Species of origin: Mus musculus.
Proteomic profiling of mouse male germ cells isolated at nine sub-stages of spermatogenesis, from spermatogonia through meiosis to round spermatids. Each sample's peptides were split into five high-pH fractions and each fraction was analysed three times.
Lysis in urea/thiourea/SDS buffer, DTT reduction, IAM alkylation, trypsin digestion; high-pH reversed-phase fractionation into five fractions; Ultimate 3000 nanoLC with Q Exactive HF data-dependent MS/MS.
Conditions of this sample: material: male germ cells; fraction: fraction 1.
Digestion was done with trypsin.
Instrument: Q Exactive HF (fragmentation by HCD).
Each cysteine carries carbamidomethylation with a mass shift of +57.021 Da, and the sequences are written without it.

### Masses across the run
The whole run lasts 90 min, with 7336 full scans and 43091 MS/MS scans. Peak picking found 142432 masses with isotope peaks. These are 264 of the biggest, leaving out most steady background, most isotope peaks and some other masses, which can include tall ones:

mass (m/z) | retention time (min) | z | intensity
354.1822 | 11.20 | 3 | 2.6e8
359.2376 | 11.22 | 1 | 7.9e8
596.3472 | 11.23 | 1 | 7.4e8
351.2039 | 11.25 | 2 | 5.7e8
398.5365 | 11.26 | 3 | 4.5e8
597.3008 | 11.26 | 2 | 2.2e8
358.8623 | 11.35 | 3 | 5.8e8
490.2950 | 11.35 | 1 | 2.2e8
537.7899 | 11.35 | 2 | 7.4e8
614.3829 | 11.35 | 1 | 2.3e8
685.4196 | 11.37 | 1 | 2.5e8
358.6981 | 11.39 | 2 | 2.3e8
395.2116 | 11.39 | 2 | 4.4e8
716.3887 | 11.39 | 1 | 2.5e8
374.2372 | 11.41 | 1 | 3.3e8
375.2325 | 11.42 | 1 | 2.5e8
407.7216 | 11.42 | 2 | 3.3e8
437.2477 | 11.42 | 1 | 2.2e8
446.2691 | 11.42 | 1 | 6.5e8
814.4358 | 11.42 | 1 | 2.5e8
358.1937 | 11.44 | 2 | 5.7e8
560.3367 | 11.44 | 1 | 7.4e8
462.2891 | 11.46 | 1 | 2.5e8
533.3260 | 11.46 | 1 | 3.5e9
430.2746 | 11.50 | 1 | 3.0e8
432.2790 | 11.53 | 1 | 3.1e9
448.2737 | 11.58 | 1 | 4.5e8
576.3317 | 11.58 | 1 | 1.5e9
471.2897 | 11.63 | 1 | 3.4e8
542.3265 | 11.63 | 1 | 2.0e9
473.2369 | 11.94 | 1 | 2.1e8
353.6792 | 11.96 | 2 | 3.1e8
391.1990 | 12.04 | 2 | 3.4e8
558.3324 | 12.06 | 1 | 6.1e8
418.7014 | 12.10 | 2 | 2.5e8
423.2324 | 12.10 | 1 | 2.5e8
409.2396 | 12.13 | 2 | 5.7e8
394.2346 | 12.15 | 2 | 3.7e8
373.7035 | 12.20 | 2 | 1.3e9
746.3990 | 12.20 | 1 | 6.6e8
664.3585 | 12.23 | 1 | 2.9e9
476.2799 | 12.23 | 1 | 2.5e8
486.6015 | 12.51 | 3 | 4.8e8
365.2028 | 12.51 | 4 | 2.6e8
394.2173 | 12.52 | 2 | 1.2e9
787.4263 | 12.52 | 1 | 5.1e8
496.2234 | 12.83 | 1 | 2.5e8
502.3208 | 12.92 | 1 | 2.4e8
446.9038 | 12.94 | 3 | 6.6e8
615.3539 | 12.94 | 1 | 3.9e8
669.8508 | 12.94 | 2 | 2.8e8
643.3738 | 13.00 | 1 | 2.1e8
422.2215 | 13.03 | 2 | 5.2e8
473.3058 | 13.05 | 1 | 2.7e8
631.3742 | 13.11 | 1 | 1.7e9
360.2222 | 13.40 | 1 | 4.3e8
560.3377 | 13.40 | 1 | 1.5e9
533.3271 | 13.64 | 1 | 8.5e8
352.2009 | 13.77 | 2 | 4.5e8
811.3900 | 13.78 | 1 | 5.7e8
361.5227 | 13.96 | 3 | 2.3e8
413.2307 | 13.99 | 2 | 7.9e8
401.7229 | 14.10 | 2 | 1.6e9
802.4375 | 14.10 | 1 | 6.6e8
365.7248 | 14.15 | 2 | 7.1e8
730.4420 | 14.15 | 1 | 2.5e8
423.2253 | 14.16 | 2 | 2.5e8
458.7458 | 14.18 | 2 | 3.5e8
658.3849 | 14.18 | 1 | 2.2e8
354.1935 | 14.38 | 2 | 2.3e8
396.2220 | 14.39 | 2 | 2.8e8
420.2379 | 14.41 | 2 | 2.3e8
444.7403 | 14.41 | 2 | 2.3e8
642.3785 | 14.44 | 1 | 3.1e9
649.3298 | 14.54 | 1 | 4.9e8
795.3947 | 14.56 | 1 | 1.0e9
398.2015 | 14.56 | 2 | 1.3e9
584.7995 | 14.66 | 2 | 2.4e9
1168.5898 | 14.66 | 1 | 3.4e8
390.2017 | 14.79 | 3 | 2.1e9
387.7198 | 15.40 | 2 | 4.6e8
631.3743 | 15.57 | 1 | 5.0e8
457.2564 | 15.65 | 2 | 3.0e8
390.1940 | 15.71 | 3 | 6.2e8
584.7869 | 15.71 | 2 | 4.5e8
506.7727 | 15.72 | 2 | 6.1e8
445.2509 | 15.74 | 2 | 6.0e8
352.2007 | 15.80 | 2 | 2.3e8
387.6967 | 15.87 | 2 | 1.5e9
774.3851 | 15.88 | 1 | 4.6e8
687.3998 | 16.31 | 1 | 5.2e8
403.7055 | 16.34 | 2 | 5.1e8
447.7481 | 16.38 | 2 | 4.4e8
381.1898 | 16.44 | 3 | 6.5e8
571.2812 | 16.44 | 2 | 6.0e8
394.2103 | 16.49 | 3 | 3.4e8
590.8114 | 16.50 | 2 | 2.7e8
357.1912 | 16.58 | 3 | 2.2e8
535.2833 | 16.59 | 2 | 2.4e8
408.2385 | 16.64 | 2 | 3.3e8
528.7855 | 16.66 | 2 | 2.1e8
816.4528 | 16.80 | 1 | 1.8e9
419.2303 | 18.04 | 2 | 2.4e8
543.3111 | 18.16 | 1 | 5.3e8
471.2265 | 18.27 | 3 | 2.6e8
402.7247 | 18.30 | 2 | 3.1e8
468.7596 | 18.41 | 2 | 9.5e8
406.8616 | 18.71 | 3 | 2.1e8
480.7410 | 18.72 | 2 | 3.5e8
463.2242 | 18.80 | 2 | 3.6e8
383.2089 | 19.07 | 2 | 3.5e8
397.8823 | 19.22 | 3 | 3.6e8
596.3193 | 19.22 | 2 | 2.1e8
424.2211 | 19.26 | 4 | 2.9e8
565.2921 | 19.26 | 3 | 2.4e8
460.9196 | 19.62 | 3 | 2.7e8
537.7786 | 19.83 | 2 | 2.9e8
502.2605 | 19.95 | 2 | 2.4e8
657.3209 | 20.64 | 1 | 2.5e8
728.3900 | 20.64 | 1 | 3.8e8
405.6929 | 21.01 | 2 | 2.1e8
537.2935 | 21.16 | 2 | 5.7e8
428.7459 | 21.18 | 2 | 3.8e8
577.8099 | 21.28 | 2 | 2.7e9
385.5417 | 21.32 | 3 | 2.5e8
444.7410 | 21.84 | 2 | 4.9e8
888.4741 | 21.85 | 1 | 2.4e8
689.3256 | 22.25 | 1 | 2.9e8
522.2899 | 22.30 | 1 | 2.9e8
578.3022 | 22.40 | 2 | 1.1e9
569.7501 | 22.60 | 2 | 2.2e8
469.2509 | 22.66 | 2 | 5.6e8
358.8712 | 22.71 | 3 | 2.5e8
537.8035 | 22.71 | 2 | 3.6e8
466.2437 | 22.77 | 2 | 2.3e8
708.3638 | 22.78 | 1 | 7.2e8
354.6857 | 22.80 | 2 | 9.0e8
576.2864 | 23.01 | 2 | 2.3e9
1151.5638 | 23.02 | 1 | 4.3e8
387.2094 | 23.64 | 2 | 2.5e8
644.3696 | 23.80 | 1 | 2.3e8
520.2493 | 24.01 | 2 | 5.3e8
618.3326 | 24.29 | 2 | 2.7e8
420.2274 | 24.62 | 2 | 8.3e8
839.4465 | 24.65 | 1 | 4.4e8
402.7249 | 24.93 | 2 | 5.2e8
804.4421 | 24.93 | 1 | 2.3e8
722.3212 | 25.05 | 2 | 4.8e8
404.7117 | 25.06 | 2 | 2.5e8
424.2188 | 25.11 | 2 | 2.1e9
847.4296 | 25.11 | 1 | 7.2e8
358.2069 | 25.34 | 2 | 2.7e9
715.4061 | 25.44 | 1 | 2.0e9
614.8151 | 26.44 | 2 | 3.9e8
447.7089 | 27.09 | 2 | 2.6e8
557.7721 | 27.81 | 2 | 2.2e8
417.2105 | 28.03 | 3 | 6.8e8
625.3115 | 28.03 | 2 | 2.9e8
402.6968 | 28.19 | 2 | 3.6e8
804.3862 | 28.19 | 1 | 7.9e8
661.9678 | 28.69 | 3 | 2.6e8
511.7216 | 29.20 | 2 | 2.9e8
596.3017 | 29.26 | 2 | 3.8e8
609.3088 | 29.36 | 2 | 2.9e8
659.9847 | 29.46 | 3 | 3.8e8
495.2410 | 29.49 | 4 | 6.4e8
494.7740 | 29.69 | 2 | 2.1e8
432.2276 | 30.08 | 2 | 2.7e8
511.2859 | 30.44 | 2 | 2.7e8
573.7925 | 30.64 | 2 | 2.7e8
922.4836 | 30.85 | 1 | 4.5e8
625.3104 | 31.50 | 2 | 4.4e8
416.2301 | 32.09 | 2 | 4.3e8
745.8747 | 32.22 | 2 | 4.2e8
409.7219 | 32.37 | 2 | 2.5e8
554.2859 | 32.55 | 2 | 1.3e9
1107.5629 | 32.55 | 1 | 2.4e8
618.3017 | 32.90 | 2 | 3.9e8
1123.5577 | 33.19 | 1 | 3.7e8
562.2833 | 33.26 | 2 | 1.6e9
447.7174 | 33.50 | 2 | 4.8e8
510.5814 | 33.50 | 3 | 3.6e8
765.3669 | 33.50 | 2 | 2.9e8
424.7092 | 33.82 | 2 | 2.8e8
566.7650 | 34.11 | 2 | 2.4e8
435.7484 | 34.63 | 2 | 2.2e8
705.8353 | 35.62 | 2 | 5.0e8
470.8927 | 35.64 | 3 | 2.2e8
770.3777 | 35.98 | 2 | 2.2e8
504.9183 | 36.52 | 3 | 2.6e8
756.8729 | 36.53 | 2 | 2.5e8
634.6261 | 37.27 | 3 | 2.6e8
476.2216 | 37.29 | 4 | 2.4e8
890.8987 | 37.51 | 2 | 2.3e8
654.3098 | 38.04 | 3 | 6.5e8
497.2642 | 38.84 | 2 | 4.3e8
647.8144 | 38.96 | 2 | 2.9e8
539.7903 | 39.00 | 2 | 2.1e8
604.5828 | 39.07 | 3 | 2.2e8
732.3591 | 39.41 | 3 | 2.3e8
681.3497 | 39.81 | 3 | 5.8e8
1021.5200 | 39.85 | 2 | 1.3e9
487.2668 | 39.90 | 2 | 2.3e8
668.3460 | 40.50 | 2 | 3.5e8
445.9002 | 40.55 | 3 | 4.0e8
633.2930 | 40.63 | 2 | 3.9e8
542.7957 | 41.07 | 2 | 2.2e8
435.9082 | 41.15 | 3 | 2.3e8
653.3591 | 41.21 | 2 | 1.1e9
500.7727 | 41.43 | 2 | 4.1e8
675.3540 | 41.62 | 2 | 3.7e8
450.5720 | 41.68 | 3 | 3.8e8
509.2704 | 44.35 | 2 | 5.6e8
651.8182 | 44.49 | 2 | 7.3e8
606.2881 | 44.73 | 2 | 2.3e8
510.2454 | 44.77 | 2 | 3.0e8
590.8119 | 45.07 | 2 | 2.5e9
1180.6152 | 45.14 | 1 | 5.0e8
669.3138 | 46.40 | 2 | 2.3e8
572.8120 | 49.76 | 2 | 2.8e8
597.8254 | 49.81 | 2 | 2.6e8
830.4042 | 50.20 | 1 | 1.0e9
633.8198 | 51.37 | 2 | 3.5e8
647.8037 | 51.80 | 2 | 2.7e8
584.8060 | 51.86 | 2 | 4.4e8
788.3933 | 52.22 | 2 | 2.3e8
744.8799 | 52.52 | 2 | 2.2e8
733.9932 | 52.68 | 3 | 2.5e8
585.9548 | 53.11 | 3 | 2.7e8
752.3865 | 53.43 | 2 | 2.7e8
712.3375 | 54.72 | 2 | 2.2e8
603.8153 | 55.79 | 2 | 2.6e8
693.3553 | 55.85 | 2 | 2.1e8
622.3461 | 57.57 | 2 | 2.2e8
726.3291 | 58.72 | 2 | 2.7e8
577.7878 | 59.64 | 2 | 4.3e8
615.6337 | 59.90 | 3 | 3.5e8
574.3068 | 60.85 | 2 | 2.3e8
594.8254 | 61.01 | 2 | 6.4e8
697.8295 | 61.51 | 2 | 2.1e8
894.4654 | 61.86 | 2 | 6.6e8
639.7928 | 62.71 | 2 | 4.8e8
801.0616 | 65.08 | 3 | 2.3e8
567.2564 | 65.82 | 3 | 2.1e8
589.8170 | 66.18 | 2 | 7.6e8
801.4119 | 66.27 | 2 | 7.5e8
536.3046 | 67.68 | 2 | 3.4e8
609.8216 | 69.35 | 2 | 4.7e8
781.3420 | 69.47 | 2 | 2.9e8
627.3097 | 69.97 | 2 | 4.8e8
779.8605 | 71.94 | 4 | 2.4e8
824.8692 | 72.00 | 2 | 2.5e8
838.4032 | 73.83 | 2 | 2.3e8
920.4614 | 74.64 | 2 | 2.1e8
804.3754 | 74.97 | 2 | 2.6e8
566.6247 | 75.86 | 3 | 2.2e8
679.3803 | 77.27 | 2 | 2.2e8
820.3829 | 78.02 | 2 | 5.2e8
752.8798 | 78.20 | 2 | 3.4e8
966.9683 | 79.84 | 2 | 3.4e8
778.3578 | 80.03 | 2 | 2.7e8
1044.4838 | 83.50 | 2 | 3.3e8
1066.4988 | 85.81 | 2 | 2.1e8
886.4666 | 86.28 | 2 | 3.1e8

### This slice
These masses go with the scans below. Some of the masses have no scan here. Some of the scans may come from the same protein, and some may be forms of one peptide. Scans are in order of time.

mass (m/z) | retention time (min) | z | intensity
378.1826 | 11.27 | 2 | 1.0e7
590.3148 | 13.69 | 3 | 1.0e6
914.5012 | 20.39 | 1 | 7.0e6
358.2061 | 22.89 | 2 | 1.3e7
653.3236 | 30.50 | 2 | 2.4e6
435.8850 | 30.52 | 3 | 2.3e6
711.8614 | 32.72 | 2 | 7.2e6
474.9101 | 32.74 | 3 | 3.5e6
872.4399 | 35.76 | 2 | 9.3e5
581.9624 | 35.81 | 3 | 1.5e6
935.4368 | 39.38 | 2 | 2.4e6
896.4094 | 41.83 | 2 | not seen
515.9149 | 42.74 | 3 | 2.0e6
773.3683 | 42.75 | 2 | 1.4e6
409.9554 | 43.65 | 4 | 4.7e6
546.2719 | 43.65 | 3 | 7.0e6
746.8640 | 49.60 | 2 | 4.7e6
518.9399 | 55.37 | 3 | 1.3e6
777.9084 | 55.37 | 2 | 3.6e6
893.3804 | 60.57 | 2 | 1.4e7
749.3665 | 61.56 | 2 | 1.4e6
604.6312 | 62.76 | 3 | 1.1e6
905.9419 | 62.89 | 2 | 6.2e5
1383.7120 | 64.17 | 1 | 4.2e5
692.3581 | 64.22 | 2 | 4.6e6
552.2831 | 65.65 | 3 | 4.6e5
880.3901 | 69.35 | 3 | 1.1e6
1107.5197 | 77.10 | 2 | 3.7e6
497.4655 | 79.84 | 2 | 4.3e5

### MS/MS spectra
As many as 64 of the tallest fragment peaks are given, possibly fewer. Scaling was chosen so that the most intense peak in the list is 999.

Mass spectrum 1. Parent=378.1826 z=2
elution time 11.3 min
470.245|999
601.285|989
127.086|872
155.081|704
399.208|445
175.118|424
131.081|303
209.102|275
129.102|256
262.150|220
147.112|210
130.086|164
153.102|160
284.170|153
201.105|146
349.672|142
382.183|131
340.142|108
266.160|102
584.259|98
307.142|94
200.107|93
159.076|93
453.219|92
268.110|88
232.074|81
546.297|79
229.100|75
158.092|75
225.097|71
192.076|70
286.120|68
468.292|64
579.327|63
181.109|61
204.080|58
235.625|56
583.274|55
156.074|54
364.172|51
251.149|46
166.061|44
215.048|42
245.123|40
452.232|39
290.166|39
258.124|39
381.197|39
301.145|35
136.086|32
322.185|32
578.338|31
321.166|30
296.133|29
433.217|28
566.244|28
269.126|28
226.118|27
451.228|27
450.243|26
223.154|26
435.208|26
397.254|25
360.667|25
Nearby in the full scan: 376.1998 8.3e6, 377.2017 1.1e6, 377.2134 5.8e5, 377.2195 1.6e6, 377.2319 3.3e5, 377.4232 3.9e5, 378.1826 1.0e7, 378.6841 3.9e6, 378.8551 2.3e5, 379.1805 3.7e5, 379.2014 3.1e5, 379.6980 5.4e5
Peak labels: y1 +R 175.118, y2 +S 262.150, y3 +H 399.208, y4 +A 470.245, y4++ 235.625, y5 +M 601.285, y5++ 301.145, y6++ +P 349.672, b2 +GP 155.081, b3 +M 286.120, y1-NH3 158.092, y2-NH3 245.123, y3-H2O 381.197, y3-NH3 382.183, y4-H2O 452.232, y4-NH3 453.219, y5-H2O 583.274, y5-NH3 584.259, b3-H2O 268.110, a2 127.086, a3 258.124, internal AH-CO 181.109, internal PM-CO 201.105, internal AH 209.102, internal HS 225.097, internal PM 229.100, internal AHS 296.133, internal MAH 340.142
Top candidate: GPMAHSR 0.99
From: HSPB1-associated protein 1 (Hspbap1, Q8BK58)

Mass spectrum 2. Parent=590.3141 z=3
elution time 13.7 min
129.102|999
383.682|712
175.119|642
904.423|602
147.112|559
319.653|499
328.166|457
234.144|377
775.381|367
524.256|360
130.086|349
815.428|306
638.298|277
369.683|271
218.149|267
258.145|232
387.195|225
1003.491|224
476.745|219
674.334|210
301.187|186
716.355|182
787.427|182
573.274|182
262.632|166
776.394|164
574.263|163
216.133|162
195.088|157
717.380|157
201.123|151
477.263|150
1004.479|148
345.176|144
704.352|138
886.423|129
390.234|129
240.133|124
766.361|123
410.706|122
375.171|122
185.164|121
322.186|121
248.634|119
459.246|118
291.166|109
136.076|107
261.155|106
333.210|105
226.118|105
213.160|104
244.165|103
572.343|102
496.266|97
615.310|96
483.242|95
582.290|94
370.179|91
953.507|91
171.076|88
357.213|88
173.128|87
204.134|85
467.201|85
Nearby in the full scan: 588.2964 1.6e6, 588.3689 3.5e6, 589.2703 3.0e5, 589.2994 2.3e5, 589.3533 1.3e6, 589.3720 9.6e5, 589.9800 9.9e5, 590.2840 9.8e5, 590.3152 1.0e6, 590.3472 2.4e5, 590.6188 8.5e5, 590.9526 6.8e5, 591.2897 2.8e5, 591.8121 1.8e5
Peak labels: y1 +K 147.112, y2 +A 218.149, y6 717.380, y8 +HV 953.507, y8++ 477.263, b5 615.310, b6 +T 716.355, b7 +V 815.428, b8++ +H 476.745, y1-H2O 129.102, y1-NH3 130.086, y2-NH3 201.123, a7 787.427
Top candidate: RVTEETVHVNKQEAK via the M+1 peak 0.99
From: X-linked lymphocyte-regulated 4C (Xlr4c, Q3TKR2)

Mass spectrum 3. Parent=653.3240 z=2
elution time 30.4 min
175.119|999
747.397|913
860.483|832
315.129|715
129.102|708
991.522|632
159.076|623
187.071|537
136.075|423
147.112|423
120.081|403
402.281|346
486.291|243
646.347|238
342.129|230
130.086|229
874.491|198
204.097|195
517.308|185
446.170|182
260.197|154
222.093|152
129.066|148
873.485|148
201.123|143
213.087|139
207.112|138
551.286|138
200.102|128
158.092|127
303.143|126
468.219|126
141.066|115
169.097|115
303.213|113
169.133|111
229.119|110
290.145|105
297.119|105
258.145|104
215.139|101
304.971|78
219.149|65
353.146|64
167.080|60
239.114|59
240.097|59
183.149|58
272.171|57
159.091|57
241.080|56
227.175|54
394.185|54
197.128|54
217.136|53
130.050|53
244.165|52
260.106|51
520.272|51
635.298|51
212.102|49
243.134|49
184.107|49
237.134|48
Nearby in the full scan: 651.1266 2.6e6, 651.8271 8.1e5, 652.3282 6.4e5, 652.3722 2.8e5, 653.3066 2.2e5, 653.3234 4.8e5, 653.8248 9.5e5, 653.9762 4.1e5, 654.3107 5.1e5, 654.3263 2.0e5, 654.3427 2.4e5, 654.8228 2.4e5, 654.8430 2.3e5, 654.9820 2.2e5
Peak labels: y1 +R 175.119, y2 +K 303.213, y3 +V 402.281, y4 +D 517.308, y5 +E 646.347, y6 +T 747.397, y7 +L 860.483, y8 +M 991.522, b2 +DA 187.071, b3 +Q 315.129, b4 +M 446.170, y1-NH3 158.092, y9-H2O++ 551.286, b3-H2O 297.119, a2 159.076, internal LT-H2O 197.128, internal AQ 200.102, internal LT 215.139, internal QM 260.106
Top candidate: DAQMLTEDVKR 0.99
From: Transcription elongation factor SPT6 (Supt6h, Q62383)

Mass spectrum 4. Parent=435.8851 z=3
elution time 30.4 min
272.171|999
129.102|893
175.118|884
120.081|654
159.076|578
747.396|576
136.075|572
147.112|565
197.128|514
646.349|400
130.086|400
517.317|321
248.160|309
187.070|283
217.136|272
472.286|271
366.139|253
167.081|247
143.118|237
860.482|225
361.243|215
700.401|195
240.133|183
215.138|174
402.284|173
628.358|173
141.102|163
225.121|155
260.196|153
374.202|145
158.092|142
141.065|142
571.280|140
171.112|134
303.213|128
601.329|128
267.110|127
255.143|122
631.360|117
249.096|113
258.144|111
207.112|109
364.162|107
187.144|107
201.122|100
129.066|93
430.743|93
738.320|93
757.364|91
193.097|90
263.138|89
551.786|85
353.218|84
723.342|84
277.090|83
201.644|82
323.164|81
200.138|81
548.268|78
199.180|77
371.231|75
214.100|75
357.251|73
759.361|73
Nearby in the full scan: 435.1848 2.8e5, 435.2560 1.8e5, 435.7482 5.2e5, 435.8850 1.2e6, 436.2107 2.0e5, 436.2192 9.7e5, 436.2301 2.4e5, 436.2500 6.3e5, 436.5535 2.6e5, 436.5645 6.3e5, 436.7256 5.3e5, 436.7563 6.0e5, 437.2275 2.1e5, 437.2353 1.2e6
The same neutral mass as scan 3, at another charge and at about the same time. Shared peaks include that scan's b2, y1, y2, y3, y5, y6 and y7.
Peak labels: y1 +R 175.118, y2 +K 303.213, y3 +V 402.284, y3++ 201.644, y5 +ED 646.349, y6 +T 747.396, y6++ 374.202, y7 +L 860.482, y7++ 430.743, b2 +DA 187.070, y1-NH3 158.092, y9-NH3++ 551.786, a2 159.076
Top candidate: DAQMLTEDVKR 0.99
From: Transcription elongation factor SPT6 (Supt6h, Q62383)

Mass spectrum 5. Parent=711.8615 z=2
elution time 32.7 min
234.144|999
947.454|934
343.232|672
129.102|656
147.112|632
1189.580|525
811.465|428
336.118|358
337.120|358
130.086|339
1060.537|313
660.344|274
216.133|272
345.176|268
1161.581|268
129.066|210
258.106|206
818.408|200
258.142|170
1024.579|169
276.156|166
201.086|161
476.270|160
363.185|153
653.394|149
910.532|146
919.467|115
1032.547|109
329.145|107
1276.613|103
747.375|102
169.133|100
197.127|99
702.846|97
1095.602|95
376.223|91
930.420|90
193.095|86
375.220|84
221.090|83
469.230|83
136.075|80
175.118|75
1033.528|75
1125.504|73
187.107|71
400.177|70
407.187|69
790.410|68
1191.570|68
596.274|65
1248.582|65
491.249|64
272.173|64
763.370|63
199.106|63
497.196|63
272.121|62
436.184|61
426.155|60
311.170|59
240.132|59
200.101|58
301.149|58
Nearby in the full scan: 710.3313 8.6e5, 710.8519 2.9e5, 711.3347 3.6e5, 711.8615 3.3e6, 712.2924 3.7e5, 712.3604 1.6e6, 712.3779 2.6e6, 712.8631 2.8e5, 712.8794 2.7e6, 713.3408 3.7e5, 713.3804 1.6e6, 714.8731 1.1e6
Peak labels: y1 +K 147.112, y2 +S 234.144, y3 +E 363.185, y4 +L 476.270, b5 660.344, b6 +S 747.375, b7 +A 818.408, b8 +E 947.454, b9 +L 1060.537, b10 +E 1189.580, b11 +S 1276.613, y1-H2O 129.102, y1-NH3 130.086, y2-H2O 216.133, y3-H2O 345.176, b8-NH3 930.420, a9 1032.547, a10 1161.581, internal AE 201.086
Top candidate: RIFQDSAELESK 0.99
From: Ribonucleoside-diphosphate reductase subunit M2 (Rrm2, P11157)

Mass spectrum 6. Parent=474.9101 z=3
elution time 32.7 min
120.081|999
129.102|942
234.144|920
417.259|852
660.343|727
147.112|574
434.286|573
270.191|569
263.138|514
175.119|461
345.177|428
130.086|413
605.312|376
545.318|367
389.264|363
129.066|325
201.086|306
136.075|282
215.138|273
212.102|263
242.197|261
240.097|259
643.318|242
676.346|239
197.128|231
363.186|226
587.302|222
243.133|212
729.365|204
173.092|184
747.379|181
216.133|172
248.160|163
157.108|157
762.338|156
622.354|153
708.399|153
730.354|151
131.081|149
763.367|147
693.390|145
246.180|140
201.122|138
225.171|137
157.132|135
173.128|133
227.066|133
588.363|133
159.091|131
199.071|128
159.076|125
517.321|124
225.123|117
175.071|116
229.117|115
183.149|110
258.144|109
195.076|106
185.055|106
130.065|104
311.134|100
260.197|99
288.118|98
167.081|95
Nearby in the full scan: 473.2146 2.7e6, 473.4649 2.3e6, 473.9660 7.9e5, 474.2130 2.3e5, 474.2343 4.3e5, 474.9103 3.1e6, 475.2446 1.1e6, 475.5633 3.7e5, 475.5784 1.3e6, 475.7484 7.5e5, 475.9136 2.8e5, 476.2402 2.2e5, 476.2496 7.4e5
The same neutral mass as scan 5, in a different charge state and at about the same time. Shared peaks include scan 5's b5, b6, y1, y2 and y3.
Peak labels: y1 +K 147.112, y2 +S 234.144, y3 +E 363.186, y5 +EL 605.312, y6 +A 676.346, b2 +RI 270.191, b3 +F 417.259, b4 +Q 545.318, b5 +D 660.343, b6 +S 747.379, y1-H2O 129.102, y1-NH3 130.086, y2-H2O 216.133, y3-H2O 345.177, y3-H2O++ 173.092, y5-H2O 587.302, b5-NH3 643.318, b6-H2O 729.365, b6-NH3 730.354, a2 242.197, a3 389.264, a4 517.321, internal SA-CO 131.081, internal SA 159.076, internal AE 201.086, internal EL-CO 215.138, internal EL-H2O 225.123, internal EL 243.133, internal SAE 288.118, imm F 120.081
Top candidate: RIFQDSAELESK 0.99
From: Ribonucleoside-diphosphate reductase subunit M2 (Rrm2, P11157)

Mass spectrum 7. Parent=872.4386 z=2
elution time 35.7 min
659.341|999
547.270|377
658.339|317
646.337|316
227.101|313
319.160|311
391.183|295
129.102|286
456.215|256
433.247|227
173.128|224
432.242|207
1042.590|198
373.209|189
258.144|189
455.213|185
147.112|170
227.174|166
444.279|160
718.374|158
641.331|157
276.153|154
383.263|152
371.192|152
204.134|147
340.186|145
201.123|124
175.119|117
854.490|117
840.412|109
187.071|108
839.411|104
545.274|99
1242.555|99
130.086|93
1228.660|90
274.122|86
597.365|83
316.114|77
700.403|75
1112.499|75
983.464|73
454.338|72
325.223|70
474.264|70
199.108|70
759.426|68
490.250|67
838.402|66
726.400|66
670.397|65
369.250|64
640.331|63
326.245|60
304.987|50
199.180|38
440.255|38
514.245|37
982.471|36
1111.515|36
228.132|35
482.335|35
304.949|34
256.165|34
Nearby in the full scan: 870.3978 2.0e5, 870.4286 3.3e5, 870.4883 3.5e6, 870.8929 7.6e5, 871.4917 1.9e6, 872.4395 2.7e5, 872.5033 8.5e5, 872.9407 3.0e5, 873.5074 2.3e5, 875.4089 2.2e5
Peak labels: y1 +K 147.112, y2 +E 276.153, y3 +P 373.209, y6 +PFT 718.374, y9 +PVK 1042.590, y11 +GE 1228.660, b2 +TV 201.123, b3 +G 258.144, y1-H2O 129.102, y1-NH3 130.086, a2 173.128
Top candidate: TVGEEGEPVKPFTPEK 0.99
From: HSPB1-associated protein 1 (Hspbap1, Q8BK58)

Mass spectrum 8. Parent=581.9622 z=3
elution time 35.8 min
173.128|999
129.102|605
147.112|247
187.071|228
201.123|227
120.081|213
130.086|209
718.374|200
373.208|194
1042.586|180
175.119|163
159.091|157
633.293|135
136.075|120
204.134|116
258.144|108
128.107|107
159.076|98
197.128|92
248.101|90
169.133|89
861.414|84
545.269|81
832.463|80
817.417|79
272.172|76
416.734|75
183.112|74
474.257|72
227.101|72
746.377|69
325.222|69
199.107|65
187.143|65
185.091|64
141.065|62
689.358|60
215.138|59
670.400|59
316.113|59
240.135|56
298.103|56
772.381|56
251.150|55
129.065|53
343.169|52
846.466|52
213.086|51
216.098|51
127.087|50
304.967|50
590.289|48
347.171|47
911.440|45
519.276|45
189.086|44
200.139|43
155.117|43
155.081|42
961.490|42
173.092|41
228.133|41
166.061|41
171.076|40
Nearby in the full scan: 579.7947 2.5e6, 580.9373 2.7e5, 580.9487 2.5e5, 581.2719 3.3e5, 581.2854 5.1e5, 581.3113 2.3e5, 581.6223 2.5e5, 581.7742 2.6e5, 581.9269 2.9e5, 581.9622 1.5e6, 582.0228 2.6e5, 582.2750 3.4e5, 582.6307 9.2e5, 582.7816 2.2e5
The same neutral mass as scan 7, in a different charge state and at about the same time. Recurring here: scan 7's b2, b3, y1, y3, y6 and y9.
Peak labels: y1 +K 147.112, y3 +PE 373.208, y4 +T 474.257, y6 +PF 718.374, y7 +K 846.466, y9 +PV 1042.586, y14++ 772.381, b2 +TV 201.123, b3 +G 258.144, y1-H2O 129.102, y1-NH3 130.086, b2-H2O 183.112, b3-H2O 240.135, a2 173.128, internal GE-CO 159.076, internal PV-CO 169.133, internal GE 187.071, internal PV 197.128, internal TP 199.107, internal EP 227.101, internal GEE-H2O 298.103, internal GEE 316.113, internal PVK 325.222, imm F 120.081
Top candidate: TVGEEGEPVKPFTPEK 0.99
From: HSPB1-associated protein 1 (Hspbap1, Q8BK58)

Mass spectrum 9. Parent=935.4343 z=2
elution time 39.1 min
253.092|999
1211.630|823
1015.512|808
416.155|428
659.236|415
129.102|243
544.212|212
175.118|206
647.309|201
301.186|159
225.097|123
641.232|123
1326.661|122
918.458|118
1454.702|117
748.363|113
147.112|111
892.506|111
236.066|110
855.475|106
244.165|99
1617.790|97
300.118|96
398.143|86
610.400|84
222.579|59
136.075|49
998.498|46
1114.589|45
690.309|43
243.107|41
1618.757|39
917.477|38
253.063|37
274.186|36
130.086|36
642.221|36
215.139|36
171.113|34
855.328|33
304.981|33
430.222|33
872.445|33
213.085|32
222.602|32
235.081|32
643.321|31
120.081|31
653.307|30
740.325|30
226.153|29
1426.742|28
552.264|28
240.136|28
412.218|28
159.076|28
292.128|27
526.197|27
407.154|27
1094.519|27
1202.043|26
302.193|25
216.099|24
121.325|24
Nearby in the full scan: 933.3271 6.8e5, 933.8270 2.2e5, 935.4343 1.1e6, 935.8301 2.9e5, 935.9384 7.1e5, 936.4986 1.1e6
Peak labels: y1 +R 175.118, y6 647.309, y7 +T 748.363, y9 +GI 918.458, y10 +P 1015.512, y11 +V 1114.589, y12 +P 1211.630, y13 +D 1326.661, y14 +Q 1454.702, y15 +Y 1617.790, b2 +DH 253.092, b3 +Y 416.155, b4 +Q 544.212, b5 +D 659.236, y10-NH3 998.498, b2-H2O 235.081, b3-H2O 398.143, b4-H2O 526.197, b5-H2O 641.232, b5-NH3 642.221, a2 225.097, internal GI 171.113, internal DP 213.085, internal IT 215.139, internal YQ 292.128, internal YQD 407.154, imm Y 136.075
Top candidate: DHYQDPVPGITPSSSNR 0.99
From: Transcription elongation factor SPT6 (Supt6h, Q62383)

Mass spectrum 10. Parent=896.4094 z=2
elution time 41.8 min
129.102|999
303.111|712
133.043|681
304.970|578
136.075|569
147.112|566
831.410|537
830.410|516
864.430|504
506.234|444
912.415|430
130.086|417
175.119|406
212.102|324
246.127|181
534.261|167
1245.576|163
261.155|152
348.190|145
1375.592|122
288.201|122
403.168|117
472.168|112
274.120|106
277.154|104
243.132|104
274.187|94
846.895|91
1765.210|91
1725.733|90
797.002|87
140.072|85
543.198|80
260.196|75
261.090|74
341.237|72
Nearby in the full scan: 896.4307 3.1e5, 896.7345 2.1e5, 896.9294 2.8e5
Peak labels: -
Top candidate: no reliable match

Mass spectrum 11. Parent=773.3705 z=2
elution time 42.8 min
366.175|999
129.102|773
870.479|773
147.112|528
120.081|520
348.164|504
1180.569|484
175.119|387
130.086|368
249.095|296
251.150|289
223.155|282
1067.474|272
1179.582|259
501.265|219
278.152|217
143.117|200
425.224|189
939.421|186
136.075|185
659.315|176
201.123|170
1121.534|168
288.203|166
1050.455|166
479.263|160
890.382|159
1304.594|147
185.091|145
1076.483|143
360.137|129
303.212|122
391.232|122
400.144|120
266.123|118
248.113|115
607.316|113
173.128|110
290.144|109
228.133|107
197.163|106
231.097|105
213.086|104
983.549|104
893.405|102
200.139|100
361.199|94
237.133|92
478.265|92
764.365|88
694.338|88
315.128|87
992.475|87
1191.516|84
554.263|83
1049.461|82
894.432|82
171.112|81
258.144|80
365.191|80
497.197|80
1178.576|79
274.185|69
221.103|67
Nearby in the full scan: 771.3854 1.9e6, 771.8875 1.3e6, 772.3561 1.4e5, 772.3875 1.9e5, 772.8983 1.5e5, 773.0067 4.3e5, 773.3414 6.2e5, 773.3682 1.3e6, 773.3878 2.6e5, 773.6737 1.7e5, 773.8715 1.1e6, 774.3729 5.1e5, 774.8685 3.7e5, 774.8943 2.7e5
Peak labels: y1 +K 147.112, y2 +M 278.152, y3 +F 425.224, y4 +E 554.263, y8 939.421, y9 +Q 1067.474, y10 +I 1180.569, y11++ +H 659.315, b3 +EVH 366.175, b4 +I 479.263, b5 +Q 607.316, b9 992.475, y1-H2O 129.102, y1-NH3 130.086, y9-H2O 1049.461, y9-NH3 1050.455, b3-H2O 348.164, a2 201.123, prec-H2O++ 764.365, internal HI-CO 223.155, internal VH 237.133, internal HI 251.150, internal AEN 315.128, imm F 120.081
Top candidate: EVHIQAENAEFMK 0.99
From: Heme oxygenase 1 (Hmox1, P14901)
Likely co-fragmented peptide: KILDSVGIEADDDR, charge 2, m/z 773.39; its peaks: y1 175.119, y2 290.144, y8 890.382, y10 1076.483, y11 1191.516, y12 1304.594

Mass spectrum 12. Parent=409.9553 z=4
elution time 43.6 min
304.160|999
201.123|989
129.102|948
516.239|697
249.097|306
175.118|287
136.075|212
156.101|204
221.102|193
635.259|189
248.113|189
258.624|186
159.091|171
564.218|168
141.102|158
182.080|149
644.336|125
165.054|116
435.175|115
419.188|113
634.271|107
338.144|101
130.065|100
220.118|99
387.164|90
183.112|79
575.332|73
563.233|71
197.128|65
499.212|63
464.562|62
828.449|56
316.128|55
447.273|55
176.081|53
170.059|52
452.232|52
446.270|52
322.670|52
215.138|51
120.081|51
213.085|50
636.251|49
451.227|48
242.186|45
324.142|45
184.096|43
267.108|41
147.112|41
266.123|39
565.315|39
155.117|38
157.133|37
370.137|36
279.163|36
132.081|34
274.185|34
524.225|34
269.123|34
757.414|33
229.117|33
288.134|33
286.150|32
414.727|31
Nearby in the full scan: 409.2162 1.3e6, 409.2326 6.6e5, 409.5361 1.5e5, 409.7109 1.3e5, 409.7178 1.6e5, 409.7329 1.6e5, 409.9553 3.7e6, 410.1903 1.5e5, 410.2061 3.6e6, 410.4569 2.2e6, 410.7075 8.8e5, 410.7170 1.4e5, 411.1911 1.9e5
Peak labels: y1 +R 175.118, y2 +E 304.160, y3 +D 419.188, y4 +P 516.239, y4++ 258.624, y5 +K 644.336, y5++ 322.670, y6 +L 757.414, y7 +A 828.449, y7++ 414.727, b2 +DI 229.117, y2-H2O 286.150, y4-NH3 499.212, a2 201.123, internal PD 213.085, internal LK 242.186, internal QH 266.123, internal WE-CO 288.134, internal WE 316.128, internal HW 324.142, internal WEA 387.164, internal HWEA 524.225, imm W 159.091
Top candidate: DIQHWEALKPDER 0.99
From: Ribonucleoside-diphosphate reductase subunit M2 (Rrm2, P11157)

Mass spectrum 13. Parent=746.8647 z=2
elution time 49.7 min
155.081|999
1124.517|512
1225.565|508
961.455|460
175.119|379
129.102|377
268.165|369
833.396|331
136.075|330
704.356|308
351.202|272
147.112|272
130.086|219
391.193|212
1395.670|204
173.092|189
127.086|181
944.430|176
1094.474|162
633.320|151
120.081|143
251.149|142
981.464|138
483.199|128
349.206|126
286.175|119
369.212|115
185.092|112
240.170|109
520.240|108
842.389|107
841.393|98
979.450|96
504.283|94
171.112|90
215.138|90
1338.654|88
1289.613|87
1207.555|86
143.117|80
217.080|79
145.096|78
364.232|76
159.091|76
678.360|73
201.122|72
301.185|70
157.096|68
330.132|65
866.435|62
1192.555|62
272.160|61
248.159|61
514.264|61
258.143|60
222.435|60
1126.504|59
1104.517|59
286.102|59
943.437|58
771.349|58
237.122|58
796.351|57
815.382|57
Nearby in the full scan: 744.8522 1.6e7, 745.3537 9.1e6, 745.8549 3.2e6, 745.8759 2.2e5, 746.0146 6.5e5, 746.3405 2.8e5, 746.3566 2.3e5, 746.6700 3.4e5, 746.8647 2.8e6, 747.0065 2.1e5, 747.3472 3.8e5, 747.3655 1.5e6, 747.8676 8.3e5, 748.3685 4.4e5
Peak labels: y1 +R 175.119, y3 +SE 391.193, y4 +E 520.240, y5 +L 633.320, y6 +A 704.356, y7 +E 833.396, y8 +Q 961.455, y9 +Y 1124.517, y10 +T 1225.565, y11 +L 1338.654, y12 +G 1395.670, b2 +PG 155.081, b3 +L 268.165, b4 +T 369.212, y7-H2O 815.382, y8-H2O 943.437, y8-NH3 944.430, y10-H2O 1207.555, b4-H2O 351.202, b5-H2O 514.264, a2 127.086, a3 240.170, internal GL-CO 143.117, internal GL 171.112, internal LT 215.138, internal ES 217.080, internal GLT 272.160, imm Y 136.075
Top candidate: PGLTYQEALESER 0.99
From: Bromodomain adjacent to zinc finger domain protein 1A (Baz1a, O88379)

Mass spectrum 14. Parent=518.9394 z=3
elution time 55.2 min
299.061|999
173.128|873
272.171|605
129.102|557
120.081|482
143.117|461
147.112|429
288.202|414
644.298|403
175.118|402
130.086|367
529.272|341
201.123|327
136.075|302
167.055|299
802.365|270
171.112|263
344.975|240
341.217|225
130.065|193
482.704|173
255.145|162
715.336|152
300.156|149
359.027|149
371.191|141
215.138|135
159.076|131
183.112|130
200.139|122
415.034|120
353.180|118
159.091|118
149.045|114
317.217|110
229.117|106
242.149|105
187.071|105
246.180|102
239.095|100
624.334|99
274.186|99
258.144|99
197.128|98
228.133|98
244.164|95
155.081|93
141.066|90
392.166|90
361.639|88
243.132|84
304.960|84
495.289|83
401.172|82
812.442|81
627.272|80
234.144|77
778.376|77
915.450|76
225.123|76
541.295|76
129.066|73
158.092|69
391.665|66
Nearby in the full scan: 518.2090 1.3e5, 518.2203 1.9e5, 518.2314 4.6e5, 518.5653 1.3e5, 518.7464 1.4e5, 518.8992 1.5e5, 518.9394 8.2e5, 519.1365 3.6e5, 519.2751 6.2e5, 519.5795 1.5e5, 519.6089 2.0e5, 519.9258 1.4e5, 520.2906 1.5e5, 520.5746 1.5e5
Peak labels: y1 +R 175.118, y2 +P 272.171, y5 +GAE 529.272, y6 +N[+0.9840] 644.298, y7 +A 715.336, y8 +S 802.365, y9 +L 915.450, b2 +AV 171.112, b3 +E 300.156, b5 +LQ 541.295, y1-NH3 158.092, y2-NH3 255.145, y6-NH3 627.272, a2 143.117, internal LQV 341.217, internal ELQ-H2O 353.180, internal ELQ 371.191
Top candidate: AVELQVLSAN[+0.9840]GAEPR 0.99
From: HSPB1-associated protein 1 (Hspbap1, Q8BK58)

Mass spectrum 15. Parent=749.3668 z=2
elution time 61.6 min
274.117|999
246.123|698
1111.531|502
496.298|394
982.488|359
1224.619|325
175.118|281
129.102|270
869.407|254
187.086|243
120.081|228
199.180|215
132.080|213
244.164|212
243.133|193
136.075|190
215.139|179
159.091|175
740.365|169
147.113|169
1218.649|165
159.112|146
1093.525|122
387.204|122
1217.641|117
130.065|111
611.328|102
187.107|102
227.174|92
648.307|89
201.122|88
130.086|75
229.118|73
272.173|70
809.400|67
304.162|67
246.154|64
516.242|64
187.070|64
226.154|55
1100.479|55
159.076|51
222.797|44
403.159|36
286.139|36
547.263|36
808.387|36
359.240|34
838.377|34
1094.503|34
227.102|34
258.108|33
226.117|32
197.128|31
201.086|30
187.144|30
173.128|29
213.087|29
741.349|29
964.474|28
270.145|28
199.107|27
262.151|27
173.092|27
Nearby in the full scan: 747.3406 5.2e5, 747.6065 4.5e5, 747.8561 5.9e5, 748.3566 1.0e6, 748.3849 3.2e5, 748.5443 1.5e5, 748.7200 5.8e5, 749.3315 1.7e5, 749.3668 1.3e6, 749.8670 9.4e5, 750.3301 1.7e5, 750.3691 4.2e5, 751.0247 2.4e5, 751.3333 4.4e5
Peak labels: y1 +R 175.118, y2 +A 246.154, y3 +L 359.240, y4 +H 496.298, y5 +D 611.328, y6 +E 740.365, y7 +E 869.407, y8 +L 982.488, y9 +E 1111.531, y10 +I 1224.619, b2 +SW 274.117, b3 +I 387.204, b4 +E 516.242, y8-H2O 964.474, y9-H2O 1093.525, y9-NH3 1094.503, y9-H2O++ 547.263, a2 246.123, internal IE-CO 215.139, internal IE 243.133, imm W 159.091
Top candidate: SWIELEEDHLAR 0.99
From: HSPB1-associated protein 1 (Hspbap1, Q8BK58)

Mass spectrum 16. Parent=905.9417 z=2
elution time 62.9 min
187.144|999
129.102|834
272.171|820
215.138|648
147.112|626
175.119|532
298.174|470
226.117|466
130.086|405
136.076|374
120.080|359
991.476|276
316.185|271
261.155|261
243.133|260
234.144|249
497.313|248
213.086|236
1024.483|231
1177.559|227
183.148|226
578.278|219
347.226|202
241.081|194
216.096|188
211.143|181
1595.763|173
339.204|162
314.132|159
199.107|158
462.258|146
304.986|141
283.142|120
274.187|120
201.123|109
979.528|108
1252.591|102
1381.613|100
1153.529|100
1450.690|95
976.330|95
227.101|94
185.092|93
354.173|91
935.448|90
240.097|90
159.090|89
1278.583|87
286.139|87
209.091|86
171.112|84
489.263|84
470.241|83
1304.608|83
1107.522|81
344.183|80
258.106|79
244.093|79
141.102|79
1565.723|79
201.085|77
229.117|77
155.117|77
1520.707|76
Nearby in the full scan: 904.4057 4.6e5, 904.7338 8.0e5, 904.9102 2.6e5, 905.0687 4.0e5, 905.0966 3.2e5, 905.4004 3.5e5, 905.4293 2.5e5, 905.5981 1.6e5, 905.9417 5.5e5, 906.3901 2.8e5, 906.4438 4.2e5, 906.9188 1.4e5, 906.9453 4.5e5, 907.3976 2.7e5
Peak labels: y1 +K 147.112, y2 +S 234.144, y3 +L 347.226, y4 +D 462.258, y9 991.476, y10 +W 1177.559, y1-H2O 129.102, y1-NH3 130.086, imm F 120.080, imm W 159.090
Top candidate: KAEASFWTAEEVDLSK 0.90
From: Ribonucleoside-diphosphate reductase subunit M2 (Rrm2, P11157)

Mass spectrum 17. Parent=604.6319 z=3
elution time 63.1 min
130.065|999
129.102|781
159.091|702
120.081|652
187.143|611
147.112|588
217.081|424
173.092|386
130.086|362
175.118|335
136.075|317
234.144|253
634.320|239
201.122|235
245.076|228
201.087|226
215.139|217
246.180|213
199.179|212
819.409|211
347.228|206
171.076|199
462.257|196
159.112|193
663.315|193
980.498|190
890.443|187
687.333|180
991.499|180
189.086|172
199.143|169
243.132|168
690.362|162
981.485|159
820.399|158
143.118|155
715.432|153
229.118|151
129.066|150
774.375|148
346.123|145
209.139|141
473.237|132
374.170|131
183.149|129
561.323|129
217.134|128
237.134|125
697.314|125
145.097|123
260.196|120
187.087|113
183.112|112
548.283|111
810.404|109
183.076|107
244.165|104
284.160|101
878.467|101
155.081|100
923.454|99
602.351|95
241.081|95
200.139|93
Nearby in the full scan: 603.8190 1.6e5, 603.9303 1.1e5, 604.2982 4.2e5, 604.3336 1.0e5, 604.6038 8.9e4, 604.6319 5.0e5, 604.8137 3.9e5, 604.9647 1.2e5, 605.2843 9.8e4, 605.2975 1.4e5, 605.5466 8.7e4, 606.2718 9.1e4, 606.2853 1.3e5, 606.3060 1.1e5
Peak labels: y1 +K 147.112, y2 +S 234.144, y3 +L 347.228, y4 +D 462.257, y5 +V 561.323, y6 +E 690.362, y7 +E 819.409, y8 +A 890.443, y9 +T 991.499, b2 +KA 200.139, b6 634.320, b7 +W 820.399, y1-H2O 129.102, y1-NH3 130.086, b2-NH3 183.112, imm F 120.081, imm W 159.091
Top candidate: KAEASFWTAEEVDLSK via the M+1 peak 0.99
From: Ribonucleoside-diphosphate reductase subunit M2 (Rrm2, P11157)

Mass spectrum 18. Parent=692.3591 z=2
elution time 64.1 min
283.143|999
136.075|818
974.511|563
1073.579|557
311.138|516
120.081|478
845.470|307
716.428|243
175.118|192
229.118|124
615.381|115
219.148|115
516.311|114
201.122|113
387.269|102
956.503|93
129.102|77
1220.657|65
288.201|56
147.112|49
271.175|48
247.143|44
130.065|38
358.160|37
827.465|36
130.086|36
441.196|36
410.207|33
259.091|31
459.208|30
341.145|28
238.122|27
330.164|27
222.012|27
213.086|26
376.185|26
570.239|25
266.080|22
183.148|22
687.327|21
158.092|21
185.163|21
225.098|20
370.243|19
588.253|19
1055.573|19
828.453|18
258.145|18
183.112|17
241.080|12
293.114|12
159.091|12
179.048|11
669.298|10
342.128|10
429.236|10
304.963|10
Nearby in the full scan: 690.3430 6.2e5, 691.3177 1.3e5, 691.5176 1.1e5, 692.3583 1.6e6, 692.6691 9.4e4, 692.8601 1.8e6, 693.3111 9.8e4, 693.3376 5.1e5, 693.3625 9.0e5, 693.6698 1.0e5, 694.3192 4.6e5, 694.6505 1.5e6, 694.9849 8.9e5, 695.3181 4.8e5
Peak labels: y1 +R 175.118, y2 +I 288.201, y3 +V 387.269, y4 +E 516.311, y5 +V 615.381, y6 +T 716.428, y7 +E 845.470, y8 +E 974.511, y9 +V 1073.579, y10 +F 1220.657, b2 +YF 311.138, b3 +V 410.207, y1-NH3 158.092, y2-NH3 271.175, y3-NH3 370.243, y7-H2O 827.465, y8-H2O 956.503, y9-H2O 1055.573, a2 283.143, internal TV-H2O 183.112, internal TV 201.122, internal FV-CO 219.148, internal VE 229.118, internal EE-H2O 241.080, internal FV 247.143, internal EE 259.091, internal ETV 330.164, internal VEE 358.160, internal FVE 376.185, internal TVEV 429.236, internal VEET 459.208, imm F 120.081, imm Y 136.075
Top candidate: YFVEETVEVIR 0.99
From: Bromodomain adjacent to zinc finger domain protein 1A (Baz1a, O88379)

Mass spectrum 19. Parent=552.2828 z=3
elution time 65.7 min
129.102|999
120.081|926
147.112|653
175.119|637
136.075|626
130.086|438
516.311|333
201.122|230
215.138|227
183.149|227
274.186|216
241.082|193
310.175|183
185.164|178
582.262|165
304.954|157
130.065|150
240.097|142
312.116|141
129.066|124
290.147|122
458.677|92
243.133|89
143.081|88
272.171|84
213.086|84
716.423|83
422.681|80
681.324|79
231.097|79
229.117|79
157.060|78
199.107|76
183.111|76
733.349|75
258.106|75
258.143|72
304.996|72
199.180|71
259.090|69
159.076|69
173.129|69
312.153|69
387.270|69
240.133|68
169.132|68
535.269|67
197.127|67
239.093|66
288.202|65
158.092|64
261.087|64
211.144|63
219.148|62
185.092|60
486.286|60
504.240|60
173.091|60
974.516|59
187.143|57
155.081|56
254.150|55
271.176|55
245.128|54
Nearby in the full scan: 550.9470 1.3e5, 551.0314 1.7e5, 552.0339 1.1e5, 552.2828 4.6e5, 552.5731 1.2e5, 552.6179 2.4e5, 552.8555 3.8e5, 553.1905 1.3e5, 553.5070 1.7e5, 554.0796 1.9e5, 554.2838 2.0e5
Compared with scan 18, this peptide measures about 271.12 Da heavier. Recurring here: scan 18's y1, y2, y3, y4, y6 and y8. Shifted by that mass: scan 18's b2 to 582.262 (b4 here), b3 to 681.324 (b5 here).
Peak labels: y1 +R 175.119, y2 +I 288.202, y3 +V 387.270, y4 +E 516.311, y6 +TV 716.423, y8 +EE 974.516, b4 582.262, b5 +V 681.324, y1-NH3 158.092, y2-NH3 271.176, imm F 120.081, imm Y 136.075
Top candidate: DRYFVEETVEVIR 0.99
From: Bromodomain adjacent to zinc finger domain protein 1A (Baz1a, O88379)

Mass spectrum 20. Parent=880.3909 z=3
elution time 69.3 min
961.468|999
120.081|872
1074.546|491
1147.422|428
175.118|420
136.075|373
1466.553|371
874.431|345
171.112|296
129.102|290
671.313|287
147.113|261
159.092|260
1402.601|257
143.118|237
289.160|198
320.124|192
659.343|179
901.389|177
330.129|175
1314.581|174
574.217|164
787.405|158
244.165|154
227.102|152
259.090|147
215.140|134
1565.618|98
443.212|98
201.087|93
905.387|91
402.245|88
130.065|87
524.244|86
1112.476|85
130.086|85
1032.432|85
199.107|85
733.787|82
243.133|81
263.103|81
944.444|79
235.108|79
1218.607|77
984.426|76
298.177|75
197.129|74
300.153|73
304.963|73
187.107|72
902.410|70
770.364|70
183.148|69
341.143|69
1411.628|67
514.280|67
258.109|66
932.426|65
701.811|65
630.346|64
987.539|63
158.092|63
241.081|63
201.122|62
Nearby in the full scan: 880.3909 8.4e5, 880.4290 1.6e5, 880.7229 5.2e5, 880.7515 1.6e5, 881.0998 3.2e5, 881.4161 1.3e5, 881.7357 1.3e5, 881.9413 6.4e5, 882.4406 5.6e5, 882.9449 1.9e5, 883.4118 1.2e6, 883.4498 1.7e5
Peak labels: y1 +R 175.118, y2 +N 289.160, y3 +I 402.245, y5 +QE 659.343, y6 +Q 787.405, y7 +S 874.431, y8 +S 961.468, y9 +I 1074.546, b2 +VS 187.107, b6 671.313, b10 1147.422, b10++ 574.217, b13 +FGD 1466.553, b13++ 733.787, b14 +V 1565.618, y1-NH3 158.092, y6-NH3 770.364, y8-NH3 944.444, internal IS 201.122, internal EI-CO 215.140, internal DF-CO 235.108, internal EI 243.133, internal QE 258.109, internal DF 263.103, internal DFG 320.124, imm F 120.081
Top candidate: VSAFHEDDMDFGDVISSQQEINR 0.99
From: Thyroid hormone receptor interactor 11 (Trip11, E9Q512)

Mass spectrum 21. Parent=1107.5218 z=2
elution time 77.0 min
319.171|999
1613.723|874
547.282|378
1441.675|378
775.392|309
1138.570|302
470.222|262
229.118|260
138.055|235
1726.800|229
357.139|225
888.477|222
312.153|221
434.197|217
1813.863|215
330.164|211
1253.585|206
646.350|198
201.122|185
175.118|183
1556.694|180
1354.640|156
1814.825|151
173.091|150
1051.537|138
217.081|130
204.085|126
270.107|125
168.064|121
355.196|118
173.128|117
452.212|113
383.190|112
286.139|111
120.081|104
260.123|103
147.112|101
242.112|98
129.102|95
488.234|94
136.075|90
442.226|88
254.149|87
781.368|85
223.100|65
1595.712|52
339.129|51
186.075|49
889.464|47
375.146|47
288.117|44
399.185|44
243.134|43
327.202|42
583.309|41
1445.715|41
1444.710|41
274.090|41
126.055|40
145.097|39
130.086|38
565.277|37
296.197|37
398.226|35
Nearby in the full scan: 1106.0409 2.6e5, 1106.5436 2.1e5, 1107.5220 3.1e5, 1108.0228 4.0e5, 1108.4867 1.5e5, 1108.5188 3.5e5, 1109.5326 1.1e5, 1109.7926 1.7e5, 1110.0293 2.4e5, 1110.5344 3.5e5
Peak labels: y1 +R 175.118, y3 +GS 319.171, y4 +D 434.197, y5 +L 547.282, y6 +V 646.350, y7 +E 775.392, y8 +I 888.477, y9 +Y 1051.537, y10 +S 1138.570, y11 +D 1253.585, y12 +T 1354.640, y13 +S 1441.675, y14 +D 1556.694, y15 +G 1613.723, y16 +L 1726.800, b2 +ID 229.118, b3 +T 330.164, b5 +AS 488.234, y15-H2O 1595.712, b3-H2O 312.153, b4-H2O 383.190, b5-H2O 470.222, b6-H2O 583.309, a2 201.122, internal TA-CO 145.097, internal TA 173.091, internal DT 217.081, internal TAS-H2O 242.112, internal IE 243.134, internal TAS 260.123, internal DTA-H2O 270.107, internal LGD 286.139, internal DTA 288.117, imm Y 136.075
Top candidate: IDTASLGDSTDSYIEVLDGSR 0.99
From: Transcription elongation factor SPT6 (Supt6h, Q62383)

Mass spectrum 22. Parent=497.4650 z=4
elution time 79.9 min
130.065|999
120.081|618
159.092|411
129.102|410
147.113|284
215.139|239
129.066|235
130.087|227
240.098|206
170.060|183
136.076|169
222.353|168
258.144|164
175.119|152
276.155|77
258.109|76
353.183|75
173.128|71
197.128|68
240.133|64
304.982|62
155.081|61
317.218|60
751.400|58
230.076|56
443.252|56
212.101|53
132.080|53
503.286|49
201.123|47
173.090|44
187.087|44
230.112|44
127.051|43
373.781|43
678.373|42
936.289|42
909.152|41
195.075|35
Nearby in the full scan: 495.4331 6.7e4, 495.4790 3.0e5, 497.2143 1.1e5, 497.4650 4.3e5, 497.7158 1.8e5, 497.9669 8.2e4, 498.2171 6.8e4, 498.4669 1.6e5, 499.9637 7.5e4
Peak labels: -
Top candidate: no peptide assigned

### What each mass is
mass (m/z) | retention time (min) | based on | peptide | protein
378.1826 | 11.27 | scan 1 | GPMAHSR | Hspbap1
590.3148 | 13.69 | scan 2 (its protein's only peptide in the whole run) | RVTEETVHVNKQEAK via the M+1 peak | Xlr4c (rests on one peptide)
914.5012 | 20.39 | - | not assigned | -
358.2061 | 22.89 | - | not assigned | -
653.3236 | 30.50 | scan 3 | DAQMLTEDVKR | Supt6h
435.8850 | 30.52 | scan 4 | DAQMLTEDVKR | Supt6h
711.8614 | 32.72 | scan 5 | RIFQDSAELESK | Rrm2
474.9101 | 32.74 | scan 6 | RIFQDSAELESK | Rrm2
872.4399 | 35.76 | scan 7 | TVGEEGEPVKPFTPEK | Hspbap1
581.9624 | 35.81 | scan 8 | TVGEEGEPVKPFTPEK | Hspbap1
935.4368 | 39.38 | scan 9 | DHYQDPVPGITPSSSNR | Supt6h
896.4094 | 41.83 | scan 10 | not assigned | -
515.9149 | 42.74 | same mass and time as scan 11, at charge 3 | EVHIQAENAEFMK | Hmox1
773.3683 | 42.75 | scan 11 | EVHIQAENAEFMK | Hmox1
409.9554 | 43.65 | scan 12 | DIQHWEALKPDER | Rrm2
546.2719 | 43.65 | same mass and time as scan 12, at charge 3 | DIQHWEALKPDER | Rrm2
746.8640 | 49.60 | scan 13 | PGLTYQEALESER | Baz1a
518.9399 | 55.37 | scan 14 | AVELQVLSAN[+0.9840]GAEPR | Hspbap1
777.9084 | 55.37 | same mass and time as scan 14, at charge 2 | AVELQVLSAN[+0.9840]GAEPR | Hspbap1
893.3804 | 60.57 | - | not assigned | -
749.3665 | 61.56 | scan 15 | SWIELEEDHLAR | Hspbap1
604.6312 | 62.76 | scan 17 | KAEASFWTAEEVDLSK via the M+1 peak | Rrm2
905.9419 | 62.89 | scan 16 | KAEASFWTAEEVDLSK | Rrm2
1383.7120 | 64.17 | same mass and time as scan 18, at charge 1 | YFVEETVEVIR | Baz1a
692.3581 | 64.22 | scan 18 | YFVEETVEVIR | Baz1a
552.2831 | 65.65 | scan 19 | DRYFVEETVEVIR | Baz1a
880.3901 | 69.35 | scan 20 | VSAFHEDDMDFGDVISSQQEINR | Trip11
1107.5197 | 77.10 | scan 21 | IDTASLGDSTDSYIEVLDGSR | Supt6h
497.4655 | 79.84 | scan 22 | not assigned | -

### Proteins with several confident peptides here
- Scans 1, 7, 8, 14 and 15: 4 peptides of HSPB1-associated protein 1 (Hspbap1, Q8BK58). These scans cover residues 17-32, 271-282, 341-355 and 443-449 of its 483 residues.
- Scans 3, 4, 9 and 21: 3 peptides of Transcription elongation factor SPT6 (Supt6h, Q62383). These scans cover residues 856-866, 1037-1057 and 1513-1529 of its 1726 residues.
- Scans 5, 6, 12, 16 and 17: 3 peptides of Ribonucleoside-diphosphate reductase subunit M2 (Rrm2, P11157). These scans cover residues 50-61 and 97-125 of its 390 residues.
- Scans 13, 18 and 19: 3 peptides of Bromodomain adjacent to zinc finger domain protein 1A (Baz1a, O88379). These scans cover residues 60-72 and 114-126 of its 1555 residues.